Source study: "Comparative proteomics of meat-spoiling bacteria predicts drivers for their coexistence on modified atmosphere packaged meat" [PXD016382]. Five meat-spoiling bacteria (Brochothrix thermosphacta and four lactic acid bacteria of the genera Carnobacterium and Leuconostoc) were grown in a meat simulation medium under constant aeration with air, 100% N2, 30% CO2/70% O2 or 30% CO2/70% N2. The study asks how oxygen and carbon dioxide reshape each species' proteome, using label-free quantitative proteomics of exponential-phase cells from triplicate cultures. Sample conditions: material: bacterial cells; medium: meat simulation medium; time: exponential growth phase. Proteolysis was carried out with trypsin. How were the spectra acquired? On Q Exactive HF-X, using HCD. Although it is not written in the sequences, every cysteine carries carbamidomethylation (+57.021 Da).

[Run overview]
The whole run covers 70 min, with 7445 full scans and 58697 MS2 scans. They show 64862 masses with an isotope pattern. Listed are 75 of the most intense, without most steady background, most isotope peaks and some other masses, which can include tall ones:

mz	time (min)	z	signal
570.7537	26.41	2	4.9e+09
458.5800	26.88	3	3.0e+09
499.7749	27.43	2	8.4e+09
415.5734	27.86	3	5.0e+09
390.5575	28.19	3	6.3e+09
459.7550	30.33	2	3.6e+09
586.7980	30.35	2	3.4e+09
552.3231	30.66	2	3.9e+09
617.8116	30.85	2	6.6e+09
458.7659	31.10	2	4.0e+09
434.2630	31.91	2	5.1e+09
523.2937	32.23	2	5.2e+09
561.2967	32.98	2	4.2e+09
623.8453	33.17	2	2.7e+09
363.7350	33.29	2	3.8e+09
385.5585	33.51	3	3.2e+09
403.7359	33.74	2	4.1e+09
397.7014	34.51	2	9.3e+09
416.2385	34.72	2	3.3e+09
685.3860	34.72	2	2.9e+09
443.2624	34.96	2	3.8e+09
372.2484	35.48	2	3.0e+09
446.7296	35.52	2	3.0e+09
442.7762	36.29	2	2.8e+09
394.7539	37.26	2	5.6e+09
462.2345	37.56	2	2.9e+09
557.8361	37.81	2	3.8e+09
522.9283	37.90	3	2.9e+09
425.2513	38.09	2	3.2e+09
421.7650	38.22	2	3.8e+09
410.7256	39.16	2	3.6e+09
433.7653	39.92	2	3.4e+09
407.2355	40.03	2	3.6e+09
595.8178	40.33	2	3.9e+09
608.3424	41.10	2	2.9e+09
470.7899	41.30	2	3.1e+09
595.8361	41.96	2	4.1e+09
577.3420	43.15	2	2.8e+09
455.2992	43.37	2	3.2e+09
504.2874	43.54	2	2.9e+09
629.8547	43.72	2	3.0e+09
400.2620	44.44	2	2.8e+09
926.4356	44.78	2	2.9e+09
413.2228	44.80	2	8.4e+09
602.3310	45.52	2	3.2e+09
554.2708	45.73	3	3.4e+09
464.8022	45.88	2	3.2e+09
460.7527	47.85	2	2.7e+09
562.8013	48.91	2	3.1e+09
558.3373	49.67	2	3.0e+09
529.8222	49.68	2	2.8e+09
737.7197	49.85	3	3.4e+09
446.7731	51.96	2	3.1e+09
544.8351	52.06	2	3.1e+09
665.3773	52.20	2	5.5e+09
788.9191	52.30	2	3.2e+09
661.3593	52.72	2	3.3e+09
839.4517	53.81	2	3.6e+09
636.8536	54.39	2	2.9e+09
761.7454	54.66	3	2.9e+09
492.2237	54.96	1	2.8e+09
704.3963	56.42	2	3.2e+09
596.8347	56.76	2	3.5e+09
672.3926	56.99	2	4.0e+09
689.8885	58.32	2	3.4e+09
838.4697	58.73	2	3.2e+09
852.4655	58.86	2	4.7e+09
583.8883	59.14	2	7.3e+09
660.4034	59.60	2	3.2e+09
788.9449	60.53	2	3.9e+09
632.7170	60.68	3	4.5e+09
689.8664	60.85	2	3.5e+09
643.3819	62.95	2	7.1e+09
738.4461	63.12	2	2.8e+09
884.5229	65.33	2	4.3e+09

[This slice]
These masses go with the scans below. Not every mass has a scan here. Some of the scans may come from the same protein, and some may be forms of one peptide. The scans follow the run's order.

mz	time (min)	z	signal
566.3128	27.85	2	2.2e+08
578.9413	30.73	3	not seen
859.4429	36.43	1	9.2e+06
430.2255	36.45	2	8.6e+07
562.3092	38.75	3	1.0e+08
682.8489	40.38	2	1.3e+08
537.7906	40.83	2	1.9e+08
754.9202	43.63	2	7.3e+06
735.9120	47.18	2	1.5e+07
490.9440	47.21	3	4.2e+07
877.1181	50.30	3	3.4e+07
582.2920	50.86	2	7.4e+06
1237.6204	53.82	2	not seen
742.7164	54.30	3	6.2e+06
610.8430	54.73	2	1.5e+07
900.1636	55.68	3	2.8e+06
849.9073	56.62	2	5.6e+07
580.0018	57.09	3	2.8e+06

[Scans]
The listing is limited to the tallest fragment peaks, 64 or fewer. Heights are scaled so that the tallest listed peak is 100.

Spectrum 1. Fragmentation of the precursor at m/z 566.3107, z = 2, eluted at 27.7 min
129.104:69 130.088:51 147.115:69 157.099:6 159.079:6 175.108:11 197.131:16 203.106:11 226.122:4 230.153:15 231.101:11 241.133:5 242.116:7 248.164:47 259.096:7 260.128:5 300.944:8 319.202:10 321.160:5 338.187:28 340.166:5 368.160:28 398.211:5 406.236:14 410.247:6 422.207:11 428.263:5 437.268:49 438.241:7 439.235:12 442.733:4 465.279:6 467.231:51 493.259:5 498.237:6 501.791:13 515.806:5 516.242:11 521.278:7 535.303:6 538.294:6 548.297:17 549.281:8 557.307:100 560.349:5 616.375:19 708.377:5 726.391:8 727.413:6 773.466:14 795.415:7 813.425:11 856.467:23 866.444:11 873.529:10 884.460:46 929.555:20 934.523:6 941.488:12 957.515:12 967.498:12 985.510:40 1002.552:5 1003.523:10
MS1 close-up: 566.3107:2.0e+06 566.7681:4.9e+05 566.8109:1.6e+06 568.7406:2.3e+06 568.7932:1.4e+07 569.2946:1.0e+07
Likeliest peptide: EETRPLSATK
Reliability: 0.99
Identified fragments:
y1 147.115
y2 248.164
y3 319.202
y4 406.236
y6 616.375
y8 873.529
y8²⁺ 437.268
y9²⁺ 501.791
b2 259.096
b6 726.391
b7 813.425
b8 884.460
b8²⁺ 442.733
b9 985.510
b9²⁺ 493.259
y1-H2O 129.104
y1-NH3 130.088
y2-H2O 230.153
y8-H2O²⁺ 428.263
b4-H2O 498.237
b6-H2O 708.377
b7-H2O 795.415
b7-H2O²⁺ 398.211
b8-H2O 866.444
b9-H2O 967.498
a2 231.101
a8 856.467
a9 957.515
parent-H2O²⁺ 557.307
int(SA) 159.079
int(SAT-H2O) 242.116
int(SAT) 260.128

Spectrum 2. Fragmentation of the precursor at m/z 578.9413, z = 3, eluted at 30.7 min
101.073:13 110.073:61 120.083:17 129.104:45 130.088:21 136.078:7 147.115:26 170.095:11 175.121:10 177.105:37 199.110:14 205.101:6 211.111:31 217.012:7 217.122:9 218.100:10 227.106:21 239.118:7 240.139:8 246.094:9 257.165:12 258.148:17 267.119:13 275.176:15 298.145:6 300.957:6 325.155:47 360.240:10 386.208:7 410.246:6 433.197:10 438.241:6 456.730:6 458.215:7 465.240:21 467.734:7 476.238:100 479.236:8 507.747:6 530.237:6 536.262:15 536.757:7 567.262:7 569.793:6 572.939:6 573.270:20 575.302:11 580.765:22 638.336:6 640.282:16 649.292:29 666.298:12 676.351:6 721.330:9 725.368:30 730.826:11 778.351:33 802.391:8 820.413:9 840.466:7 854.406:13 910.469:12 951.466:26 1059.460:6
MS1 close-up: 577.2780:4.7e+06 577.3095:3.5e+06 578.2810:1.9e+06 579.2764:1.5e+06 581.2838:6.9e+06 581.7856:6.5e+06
Likeliest peptide: LN[-17.0265]NIHTSGHGGMEEQK
Reliability: 0.60
Alternatives: LNN[-17.0265]IHTSGHGGMEEQK, 0.15
Positional isomers that this scan does not fully resolve.
Identified fragments for the first candidate:
y1 147.115
y2 275.176
y6 721.330
y7 778.351
y10 1059.460
y10²⁺ 530.237
y11²⁺ 580.765
y12²⁺ 649.292
b2 211.111
b3 325.155
b4 438.241
b5 575.302
b6 676.351
b8 820.413
b9²⁺ 479.236
b10²⁺ 507.747
b11²⁺ 536.262
b13²⁺ 666.298
b14²⁺ 730.826
y1-H2O 129.104
y1-NH3 130.088
y2-H2O 257.165
y2-NH3 258.148
y3-H2O 386.208
y12-H2O²⁺ 640.282
b8-H2O 802.391
a4 410.246
parent-H2O³⁺ 572.939
parent-NH3³⁺ 573.270
int(HT) 239.118
int(GGM) 246.094
imm. Q 101.073
imm. H 110.073

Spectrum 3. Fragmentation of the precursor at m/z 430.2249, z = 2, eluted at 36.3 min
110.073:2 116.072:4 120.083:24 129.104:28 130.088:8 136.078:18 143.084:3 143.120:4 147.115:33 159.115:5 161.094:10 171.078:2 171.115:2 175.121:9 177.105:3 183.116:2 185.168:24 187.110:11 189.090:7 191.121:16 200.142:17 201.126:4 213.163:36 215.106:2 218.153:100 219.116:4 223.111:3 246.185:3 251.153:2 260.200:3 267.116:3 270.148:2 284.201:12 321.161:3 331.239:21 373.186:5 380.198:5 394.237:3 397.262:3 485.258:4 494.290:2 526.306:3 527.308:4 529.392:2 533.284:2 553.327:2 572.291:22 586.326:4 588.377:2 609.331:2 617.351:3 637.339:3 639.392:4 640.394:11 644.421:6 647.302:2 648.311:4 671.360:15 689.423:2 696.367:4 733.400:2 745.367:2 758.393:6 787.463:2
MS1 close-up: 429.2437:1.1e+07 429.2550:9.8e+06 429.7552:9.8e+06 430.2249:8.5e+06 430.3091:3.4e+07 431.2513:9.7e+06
Likeliest peptide: TSVSFYR
Reliability: 0.99
Identified fragments:
y1 175.121
y3 485.258
y4 572.291
y5 671.360
y6 758.393
b2 189.090
y2-NH3 321.161
b2-H2O 171.078
b3-H2O 270.148
a2 161.094
imm. F 120.083
imm. Y 136.078

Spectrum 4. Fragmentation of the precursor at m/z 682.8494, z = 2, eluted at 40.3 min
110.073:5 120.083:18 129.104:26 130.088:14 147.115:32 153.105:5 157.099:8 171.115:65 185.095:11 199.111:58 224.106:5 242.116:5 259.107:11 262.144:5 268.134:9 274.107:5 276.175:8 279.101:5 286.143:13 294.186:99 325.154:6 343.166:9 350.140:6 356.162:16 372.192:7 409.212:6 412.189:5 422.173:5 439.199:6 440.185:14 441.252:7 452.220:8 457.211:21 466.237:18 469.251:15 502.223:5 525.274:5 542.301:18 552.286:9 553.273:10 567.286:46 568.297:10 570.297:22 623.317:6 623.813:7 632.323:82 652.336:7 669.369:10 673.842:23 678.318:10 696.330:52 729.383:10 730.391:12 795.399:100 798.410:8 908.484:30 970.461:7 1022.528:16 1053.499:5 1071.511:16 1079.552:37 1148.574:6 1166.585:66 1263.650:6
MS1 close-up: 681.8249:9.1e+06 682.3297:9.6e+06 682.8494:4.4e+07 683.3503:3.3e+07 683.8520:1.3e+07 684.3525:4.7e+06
Likeliest peptide: TPSGNIVETGDFK
Reliability: 0.99
Identified fragments:
y1 147.115
y2 294.186
y3 409.212
y4 466.237
y5 567.286
y6 696.330
y7 795.399
y8 908.484
y9 1022.528
y10 1079.552
y11 1166.585
y12 1263.650
y12²⁺ 632.323
b2 199.111
b3 286.143
b4 343.166
b5 457.211
b6 570.297
b7 669.369
b8 798.410
b11 1071.511
y1-H2O 129.104
y1-NH3 130.088
y2-H2O 276.175
y6-H2O 678.318
y11-H2O 1148.574
y12-H2O²⁺ 623.317
y12-NH3²⁺ 623.813
b3-H2O 268.134
b4-H2O 325.154
b5-H2O 439.199
b5-NH3 440.185
b6-H2O 552.286
b6-NH3 553.273
b7-NH3 652.336
b11-H2O 1053.499
a2 171.115
a6 542.301
parent-H2O²⁺ 673.842
int(PS-CO) 157.099
int(PS) 185.095
int(PSG-H2O) 224.106
int(PSG) 242.116
int(SGN) 259.107
int(TGD) 274.107
int(PSGN) 356.162
int(SGNI) 372.192
int(PSGNI) 469.251
imm. F 120.083

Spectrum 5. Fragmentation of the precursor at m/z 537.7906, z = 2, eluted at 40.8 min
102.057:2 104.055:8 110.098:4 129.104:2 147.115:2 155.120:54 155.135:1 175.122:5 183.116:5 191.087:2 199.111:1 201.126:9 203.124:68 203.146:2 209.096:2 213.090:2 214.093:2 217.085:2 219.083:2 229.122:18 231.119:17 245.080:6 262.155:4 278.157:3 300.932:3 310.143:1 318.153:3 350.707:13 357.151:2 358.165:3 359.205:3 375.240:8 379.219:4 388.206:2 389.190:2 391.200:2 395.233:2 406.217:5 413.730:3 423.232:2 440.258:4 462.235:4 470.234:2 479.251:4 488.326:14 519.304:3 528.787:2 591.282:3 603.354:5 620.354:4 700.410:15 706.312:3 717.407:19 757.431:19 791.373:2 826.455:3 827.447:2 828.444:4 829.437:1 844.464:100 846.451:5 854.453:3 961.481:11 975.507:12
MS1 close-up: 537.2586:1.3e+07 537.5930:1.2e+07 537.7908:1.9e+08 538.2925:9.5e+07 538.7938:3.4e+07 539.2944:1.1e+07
Likeliest peptide: VMSGPDIISR
Reliability: 0.99
Identified fragments:
y1 175.122
y2 262.155
y3 375.240
y4 488.326
y5 603.354
y6 700.410
y6²⁺ 350.707
y7 757.431
y7²⁺ 379.219
y8 844.464
y9 975.507
b2 231.119
b3 318.153
y8-H2O 826.455
y8-H2O²⁺ 413.730
y9-H2O²⁺ 479.251
a2 203.124
parent-H2O²⁺ 528.787
int(IS-H2O) 183.116
int(MS-CO) 191.087
int(IS) 201.126
int(PD) 213.090
int(MS) 219.083
imm. M 104.055
Likely interfering peptide: IDEPTLQMK (2+, m/z 537.79): y1 147.115, b2 229.122, y2 278.157, b3 358.165, y3 406.217, y4 519.304, y5 620.354, y6 717.407, y7 846.451, y8 961.481

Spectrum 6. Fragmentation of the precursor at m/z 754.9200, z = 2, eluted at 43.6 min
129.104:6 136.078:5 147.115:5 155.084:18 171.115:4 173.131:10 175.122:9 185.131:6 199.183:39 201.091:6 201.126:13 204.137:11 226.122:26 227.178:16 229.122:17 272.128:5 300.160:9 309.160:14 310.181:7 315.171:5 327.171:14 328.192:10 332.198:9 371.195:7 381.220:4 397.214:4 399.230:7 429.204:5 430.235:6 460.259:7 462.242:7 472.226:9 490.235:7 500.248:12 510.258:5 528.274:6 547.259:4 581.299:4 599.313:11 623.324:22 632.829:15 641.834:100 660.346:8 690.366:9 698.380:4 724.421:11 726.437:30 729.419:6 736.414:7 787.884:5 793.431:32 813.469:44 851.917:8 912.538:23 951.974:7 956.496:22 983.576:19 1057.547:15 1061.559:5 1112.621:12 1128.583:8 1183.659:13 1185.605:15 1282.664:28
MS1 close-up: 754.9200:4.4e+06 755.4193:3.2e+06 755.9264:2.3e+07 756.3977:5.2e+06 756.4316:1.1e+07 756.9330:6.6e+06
Likeliest peptide: IIPGATYGIYQQGK
Reliability: 0.99
Identified fragments:
y1 147.115
y2 204.137
y3 332.198
y4 460.259
y5 623.324
y6 736.414
y7 793.431
y8 956.496
y9 1057.547
y10 1128.583
y11 1185.605
y12 1282.664
y12²⁺ 641.834
y13²⁺ 698.380
b2 227.178
y1-H2O 129.104
y3-NH3 315.171
y12-H2O²⁺ 632.829
a2 199.183
int(PG) 155.084
int(GI) 171.115
int(PGA) 226.122
int(PGAT) 327.171
int(GIYQ) 462.242
int(PGATY) 490.235
int(PGATYG) 547.259
imm. Y 136.078

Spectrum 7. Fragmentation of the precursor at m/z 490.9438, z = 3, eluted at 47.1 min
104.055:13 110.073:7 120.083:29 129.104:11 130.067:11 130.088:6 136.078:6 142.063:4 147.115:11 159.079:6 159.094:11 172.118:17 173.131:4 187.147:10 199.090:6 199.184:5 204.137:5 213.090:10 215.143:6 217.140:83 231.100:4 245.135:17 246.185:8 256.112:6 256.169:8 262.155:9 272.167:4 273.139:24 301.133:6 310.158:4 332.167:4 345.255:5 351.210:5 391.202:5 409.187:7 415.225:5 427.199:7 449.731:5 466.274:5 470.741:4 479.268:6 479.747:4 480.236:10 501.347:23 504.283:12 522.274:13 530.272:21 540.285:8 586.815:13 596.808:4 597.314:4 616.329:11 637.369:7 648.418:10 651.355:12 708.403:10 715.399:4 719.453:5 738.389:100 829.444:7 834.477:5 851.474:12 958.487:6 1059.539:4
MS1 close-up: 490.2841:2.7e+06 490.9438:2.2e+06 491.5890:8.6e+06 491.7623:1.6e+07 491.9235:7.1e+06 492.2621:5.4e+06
Likeliest peptide: TTHSIPDAFGVVVK
Reliability: 0.99
Identified fragments:
y1 147.115
y2 246.185
y3 345.255
y3²⁺ 173.131
y5 501.347
y6 648.418
y7 719.453
y8 834.477
y9²⁺ 466.274
b4 427.199
b5 540.285
y1-H2O 129.104
y1-NH3 130.088
b4-H2O 409.187
b5-H2O 522.274
int(GVV) 256.169
imm. H 110.073
imm. F 120.083
Likely interfering peptide: NWLTENVHQFGK (3+, m/z 491.59): y2 204.137, b2 301.133, y3 351.210, y4 479.268, y5 616.329, y6 715.399, y7 829.444, y8 958.487, y9 1059.539

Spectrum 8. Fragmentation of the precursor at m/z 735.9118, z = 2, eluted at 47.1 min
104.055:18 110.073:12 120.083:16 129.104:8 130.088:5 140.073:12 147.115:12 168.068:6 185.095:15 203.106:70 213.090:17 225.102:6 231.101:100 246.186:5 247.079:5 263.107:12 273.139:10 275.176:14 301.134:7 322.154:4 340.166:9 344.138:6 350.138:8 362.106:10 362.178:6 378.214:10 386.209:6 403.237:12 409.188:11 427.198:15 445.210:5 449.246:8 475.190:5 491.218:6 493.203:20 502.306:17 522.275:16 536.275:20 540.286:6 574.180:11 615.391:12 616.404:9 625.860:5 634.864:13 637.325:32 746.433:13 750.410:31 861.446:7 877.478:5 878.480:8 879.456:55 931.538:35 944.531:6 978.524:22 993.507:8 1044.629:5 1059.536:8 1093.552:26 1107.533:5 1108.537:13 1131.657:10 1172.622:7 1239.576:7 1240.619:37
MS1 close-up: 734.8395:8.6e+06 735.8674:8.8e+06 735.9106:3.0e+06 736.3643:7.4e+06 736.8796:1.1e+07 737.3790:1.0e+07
Same neutral mass as scan 7, in a different charge state and at about the same time. Shared peaks include scan 7's b4, b5, y1 and y2.
Likeliest peptide: TTHSIPDAFGVVVK
Reliability: 0.99
Identified fragments:
y1 147.115
y2 246.186
y9 931.538
y10 1044.629
y11 1131.657
y12²⁺ 634.864
b2 203.106
b3 340.166
b4 427.198
b5 540.286
y1-H2O 129.104
y1-NH3 130.088
y12-H2O²⁺ 625.860
b2-H2O 185.095
b3-H2O 322.154
b4-H2O 409.188
b5-H2O 522.275
int(FGVV) 403.237
imm. H 110.073
imm. F 120.083
Likely interfering peptide: TEFDVELTSAGSSK (2+, m/z 735.86): b2 231.101, b4 493.203, y6 536.275, y7 637.325, y8 750.410, y9 879.456, y10 978.524, y11 1093.552, y12 1240.619

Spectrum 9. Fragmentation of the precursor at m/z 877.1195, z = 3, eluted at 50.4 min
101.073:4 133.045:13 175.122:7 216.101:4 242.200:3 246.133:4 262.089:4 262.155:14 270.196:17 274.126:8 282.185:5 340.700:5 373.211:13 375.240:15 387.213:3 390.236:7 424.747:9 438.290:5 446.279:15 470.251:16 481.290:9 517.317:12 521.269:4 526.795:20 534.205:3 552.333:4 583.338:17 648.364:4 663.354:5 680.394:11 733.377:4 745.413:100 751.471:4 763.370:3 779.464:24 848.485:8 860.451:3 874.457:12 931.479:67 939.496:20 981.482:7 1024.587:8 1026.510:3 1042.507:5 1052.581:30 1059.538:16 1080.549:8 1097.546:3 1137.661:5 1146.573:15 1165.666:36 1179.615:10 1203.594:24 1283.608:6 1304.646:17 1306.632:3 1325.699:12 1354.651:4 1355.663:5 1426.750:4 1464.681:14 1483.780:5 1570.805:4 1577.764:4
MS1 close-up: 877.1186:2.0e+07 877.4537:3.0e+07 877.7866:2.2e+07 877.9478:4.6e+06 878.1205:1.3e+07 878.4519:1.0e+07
Likeliest peptide: RLPANQVCILCTGSQGEPMAALSR
Reliability: 0.99
Identified fragments:
y1 175.122
y2 262.155
y3 375.240
y4 446.279
y5 517.317
y6 648.364
y7 745.413
y7²⁺ 373.211
y8 874.457
y9 931.479
y10 1059.538
y11 1146.573
y12 1203.594
y13 1304.646
y14 1464.681
y15 1577.764
b2 270.196
b4 438.290
b5 552.333
b6 680.394
b6²⁺ 340.700
b7 779.464
b7²⁺ 390.236
b8 939.496
b8²⁺ 470.251
b9 1052.581
b9²⁺ 526.795
b10 1165.666
b10²⁺ 583.338
b11 1325.699
b11²⁺ 663.354
b12 1426.750
b13 1483.780
b14 1570.805
y10-NH3 1042.507
y10-H2O²⁺ 521.269
a2 242.200
a7 751.471
a9 1024.587
int(SQ) 216.101
int(CI-CO) 246.133
int(CT) 262.089
int(CI) 274.126
int(LPA) 282.185
int(CIL) 387.213
imm. Q 101.073
imm. C(cam) 133.045

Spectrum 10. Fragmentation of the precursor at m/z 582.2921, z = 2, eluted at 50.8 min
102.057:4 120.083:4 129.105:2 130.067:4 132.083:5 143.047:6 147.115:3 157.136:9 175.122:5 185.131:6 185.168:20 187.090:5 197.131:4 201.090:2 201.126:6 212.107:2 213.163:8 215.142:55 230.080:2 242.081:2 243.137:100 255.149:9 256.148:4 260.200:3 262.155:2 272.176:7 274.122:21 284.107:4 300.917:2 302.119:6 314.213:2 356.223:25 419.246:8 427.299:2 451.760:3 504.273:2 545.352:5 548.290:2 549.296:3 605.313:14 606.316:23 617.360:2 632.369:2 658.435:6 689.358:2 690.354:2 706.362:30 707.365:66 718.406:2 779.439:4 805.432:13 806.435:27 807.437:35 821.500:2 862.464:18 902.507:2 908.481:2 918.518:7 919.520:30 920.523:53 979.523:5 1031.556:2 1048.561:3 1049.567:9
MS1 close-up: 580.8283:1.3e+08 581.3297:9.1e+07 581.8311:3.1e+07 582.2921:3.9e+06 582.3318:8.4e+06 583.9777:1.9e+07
Likeliest peptide: DWGSTLDEIK
Reliability: 0.90
Identified fragments:
y1 147.115
y2 260.200
y4 504.273
y5 617.360
y6 718.406
y8 862.464
b2 302.119
y1-H2O 129.105
b2-H2O 284.107
a2 274.122
imm. E 102.057
Likely interfering peptide: LELVTGEFPR (2+, m/z 580.83): y1 175.122, b2 243.137, y2 272.176, b3 356.223, y3 419.246, y4 548.290, y5 605.313, y6 706.362, y7 805.432, y8 918.518

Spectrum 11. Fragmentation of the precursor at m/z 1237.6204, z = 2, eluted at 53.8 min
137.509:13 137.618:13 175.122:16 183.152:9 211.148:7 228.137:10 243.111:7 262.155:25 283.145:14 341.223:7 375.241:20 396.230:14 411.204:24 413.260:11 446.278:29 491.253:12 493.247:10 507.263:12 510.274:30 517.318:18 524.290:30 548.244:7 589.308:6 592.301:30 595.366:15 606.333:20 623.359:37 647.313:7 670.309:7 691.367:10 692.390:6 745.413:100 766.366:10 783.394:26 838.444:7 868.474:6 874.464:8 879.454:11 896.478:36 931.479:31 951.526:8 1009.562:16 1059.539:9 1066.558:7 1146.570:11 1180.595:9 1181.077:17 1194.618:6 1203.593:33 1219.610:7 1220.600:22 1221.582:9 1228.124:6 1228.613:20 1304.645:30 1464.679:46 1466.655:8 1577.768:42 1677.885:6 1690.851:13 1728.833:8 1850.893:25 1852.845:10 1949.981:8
Likeliest peptide: LPANQVCILCTGSQGEPMAALSR with an M+1 precursor
Reliability: 0.99
Identified fragments:
y1 175.122
y2 262.155
y3 375.241
y4 446.278
y5 517.318
y7 745.413
y8 874.464
y9 931.479
y10 1059.539
y11 1146.570
y12 1203.593
y13 1304.645
y14 1464.679
y15 1577.768
y16 1690.851
y17 1850.893
b2 211.148
b4 396.230
b5 524.290
b6 623.359
b7 783.394
b8 896.478
b9 1009.562
b16 1728.833
b5-NH3 507.263
b6-NH3 606.333
b7-NH3 766.366
b8-NH3 879.454
a2 183.152
a6 595.366
parent-H2O²⁺ 1228.124
parent-NH3²⁺ 1228.613
int(QV) 228.137
int(NQ) 243.111
int(PAN) 283.145
int(PANQ) 411.204
int(PANQV) 510.274
int(PANQVC) 670.309

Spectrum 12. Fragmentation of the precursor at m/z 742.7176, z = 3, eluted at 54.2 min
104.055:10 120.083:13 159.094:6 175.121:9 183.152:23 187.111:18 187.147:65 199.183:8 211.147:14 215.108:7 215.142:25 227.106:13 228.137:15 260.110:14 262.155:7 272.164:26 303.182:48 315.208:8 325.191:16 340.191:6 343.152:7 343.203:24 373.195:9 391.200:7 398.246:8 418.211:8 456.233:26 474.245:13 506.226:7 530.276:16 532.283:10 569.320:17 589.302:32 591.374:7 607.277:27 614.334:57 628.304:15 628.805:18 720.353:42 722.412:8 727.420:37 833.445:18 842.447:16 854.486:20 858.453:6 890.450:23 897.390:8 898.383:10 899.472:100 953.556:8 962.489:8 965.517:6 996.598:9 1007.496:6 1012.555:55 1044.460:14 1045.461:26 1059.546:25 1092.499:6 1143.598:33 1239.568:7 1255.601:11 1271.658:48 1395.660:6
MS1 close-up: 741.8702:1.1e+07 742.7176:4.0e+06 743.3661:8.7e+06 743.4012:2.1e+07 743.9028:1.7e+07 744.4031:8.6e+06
Likeliest peptide: LINHLMGWNSPELLTDESR with an M+1 precursor
Reliability: 0.95
Identified fragments:
y1 175.121
y2 262.155
y3 391.200
y4 506.226
y5 607.277
y7 833.445
y8 962.489
y9 1059.546
y9²⁺ 530.276
b5 591.374
b6 722.412
b8 965.517
a2 199.183
imm. M 104.055
imm. W 159.094

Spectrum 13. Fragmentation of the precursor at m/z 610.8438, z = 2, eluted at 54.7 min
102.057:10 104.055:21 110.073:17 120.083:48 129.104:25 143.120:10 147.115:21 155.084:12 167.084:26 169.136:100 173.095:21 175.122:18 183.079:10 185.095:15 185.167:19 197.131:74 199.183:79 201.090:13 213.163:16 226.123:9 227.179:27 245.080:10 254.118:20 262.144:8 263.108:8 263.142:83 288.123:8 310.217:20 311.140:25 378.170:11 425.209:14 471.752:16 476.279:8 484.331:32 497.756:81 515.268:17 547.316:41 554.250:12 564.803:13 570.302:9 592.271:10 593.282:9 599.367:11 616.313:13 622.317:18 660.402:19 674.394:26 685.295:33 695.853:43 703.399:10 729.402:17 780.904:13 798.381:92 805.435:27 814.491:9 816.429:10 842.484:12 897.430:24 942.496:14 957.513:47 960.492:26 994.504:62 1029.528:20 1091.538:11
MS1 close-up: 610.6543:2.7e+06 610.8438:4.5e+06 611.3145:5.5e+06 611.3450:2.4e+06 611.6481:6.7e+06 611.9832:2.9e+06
Likeliest peptide: LLPVIMEYDK
Reliability: 0.99
Identified fragments:
y1 147.115
y2 262.144
y3 425.209
y4 554.250
y5 685.295
y6 798.381
y8 994.504
y8²⁺ 497.756
b2 227.179
y1-H2O 129.104
a2 199.183
int(LPV) 310.217
int(PVIME) 570.302
imm. E 102.057
imm. M 104.055

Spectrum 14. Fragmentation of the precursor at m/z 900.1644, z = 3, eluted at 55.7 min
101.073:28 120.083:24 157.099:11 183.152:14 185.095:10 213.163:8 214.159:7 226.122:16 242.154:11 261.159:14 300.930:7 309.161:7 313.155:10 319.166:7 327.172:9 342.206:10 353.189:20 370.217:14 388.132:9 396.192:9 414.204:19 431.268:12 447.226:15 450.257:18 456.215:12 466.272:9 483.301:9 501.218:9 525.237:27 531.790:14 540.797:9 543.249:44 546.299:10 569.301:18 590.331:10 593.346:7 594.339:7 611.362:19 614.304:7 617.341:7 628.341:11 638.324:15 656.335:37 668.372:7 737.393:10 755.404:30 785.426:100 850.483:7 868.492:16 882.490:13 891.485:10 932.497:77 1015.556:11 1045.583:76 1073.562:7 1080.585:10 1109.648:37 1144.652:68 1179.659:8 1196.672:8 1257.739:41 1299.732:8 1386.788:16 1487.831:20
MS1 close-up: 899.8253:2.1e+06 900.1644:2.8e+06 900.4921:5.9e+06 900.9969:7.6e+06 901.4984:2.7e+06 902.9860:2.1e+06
Likeliest peptide: QIQIQPGDTVVFSSSPIPGNTVGINK with an M+2 precursor
Reliability: 0.90
Identified fragments:
y2 261.159
y4 431.268
y9²⁺ 450.257
y11 1109.648
y12 1196.672
b2 242.154
b3 370.217
b4 483.301
b5 611.362
b10 1080.585
b11 1179.659
y8-NH3 785.426
y9-NH3 882.490
y12-NH3²⁺ 590.331
b3-NH3 353.189
b4-NH3 466.272
b5-H2O 593.346
b5-NH3 594.339
a1 101.073
a2 214.159
int(PGDTVV) 569.301
imm. F 120.083

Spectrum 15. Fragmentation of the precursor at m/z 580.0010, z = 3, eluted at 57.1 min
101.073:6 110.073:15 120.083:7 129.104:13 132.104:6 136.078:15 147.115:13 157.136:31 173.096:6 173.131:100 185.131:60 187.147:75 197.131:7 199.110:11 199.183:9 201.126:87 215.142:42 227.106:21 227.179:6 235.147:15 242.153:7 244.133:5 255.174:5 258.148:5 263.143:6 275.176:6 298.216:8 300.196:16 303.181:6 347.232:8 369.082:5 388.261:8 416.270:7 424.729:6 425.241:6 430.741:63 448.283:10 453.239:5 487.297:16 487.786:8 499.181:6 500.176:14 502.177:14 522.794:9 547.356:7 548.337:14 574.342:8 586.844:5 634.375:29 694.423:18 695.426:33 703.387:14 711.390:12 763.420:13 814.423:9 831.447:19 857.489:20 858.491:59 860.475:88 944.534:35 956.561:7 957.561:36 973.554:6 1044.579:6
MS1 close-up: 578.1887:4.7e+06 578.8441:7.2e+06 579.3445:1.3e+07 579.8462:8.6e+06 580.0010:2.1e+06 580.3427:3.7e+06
Likeliest peptide: [-17.0265]-QIDILKPVHYYLPR
Reliability: 0.90
Identified fragments:
y4 548.337
y5 711.390
y6²⁺ 424.729
y8 1044.579
y8²⁺ 522.794
y9²⁺ 586.844
b4 453.239
b6 694.423
a2 197.131
imm. Q 101.073
imm. H 110.073
imm. Y 136.078
Likely interfering peptide: SLVYFVTSLK (2+, m/z 578.84): y1 147.115, b2 201.126, b3 300.196, y3 347.232, y4 448.283, y5 547.356, y7 857.489, y8 956.561

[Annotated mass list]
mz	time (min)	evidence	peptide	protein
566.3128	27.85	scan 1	EETRPLSATK	rpsQ
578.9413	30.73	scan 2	LN[-17.0265]NIHTSGHGGMEEQK (uncertain)	rnjA, if the peptide is right
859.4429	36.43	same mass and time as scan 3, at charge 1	TSVSFYR	rnjA
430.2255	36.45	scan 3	TSVSFYR	rnjA
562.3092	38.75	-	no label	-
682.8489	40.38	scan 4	TPSGNIVETGDFK	rnjA
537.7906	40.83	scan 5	VMSGPDIISR	rnjA
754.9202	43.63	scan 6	IIPGATYGIYQQGK	Beta-lactamase-related domain-containing protein (A0A1D2LFV7)
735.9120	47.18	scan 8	TTHSIPDAFGVVVK	rnjA
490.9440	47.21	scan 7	TTHSIPDAFGVVVK	rnjA
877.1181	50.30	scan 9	RLPANQVCILCTGSQGEPMAALSR	rnjA
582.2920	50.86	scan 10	DWGSTLDEIK	LysR family transcriptional regulator (A0A1D2KJQ2)
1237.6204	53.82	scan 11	LPANQVCILCTGSQGEPMAALSR with an M+1 precursor	rnjA
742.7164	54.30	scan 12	LINHLMGWNSPELLTDESR with an M+1 precursor	Beta-lactamase-related domain-containing protein (A0A1D2LFV7)
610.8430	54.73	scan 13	LLPVIMEYDK	rnjA
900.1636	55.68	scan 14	QIQIQPGDTVVFSSSPIPGNTVGINK with an M+2 precursor	rnjA
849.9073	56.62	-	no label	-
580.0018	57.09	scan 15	[-17.0265]-QIDILKPVHYYLPR	Beta-lactamase-related domain-containing protein (A0A1D2LFV7)

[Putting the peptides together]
- Scans 3, 4, 5, 7, 8, 9, 11, 13 and 14: 8 peptides of Ribonuclease J (rnjA, A0A1D2KE14). These scans cover residues 133-166, 287-310, 318-343, 480-489 and 549-558 of its 558 residues. Scan 2 may belong here too.
- Scans 6, 12 and 15: 3 peptides of Beta-lactamase-related domain-containing protein (CNY62_10170, A0A1D2LFV7). These scans cover residues 16-29, 76-89 and 233-251 of its 332 residues.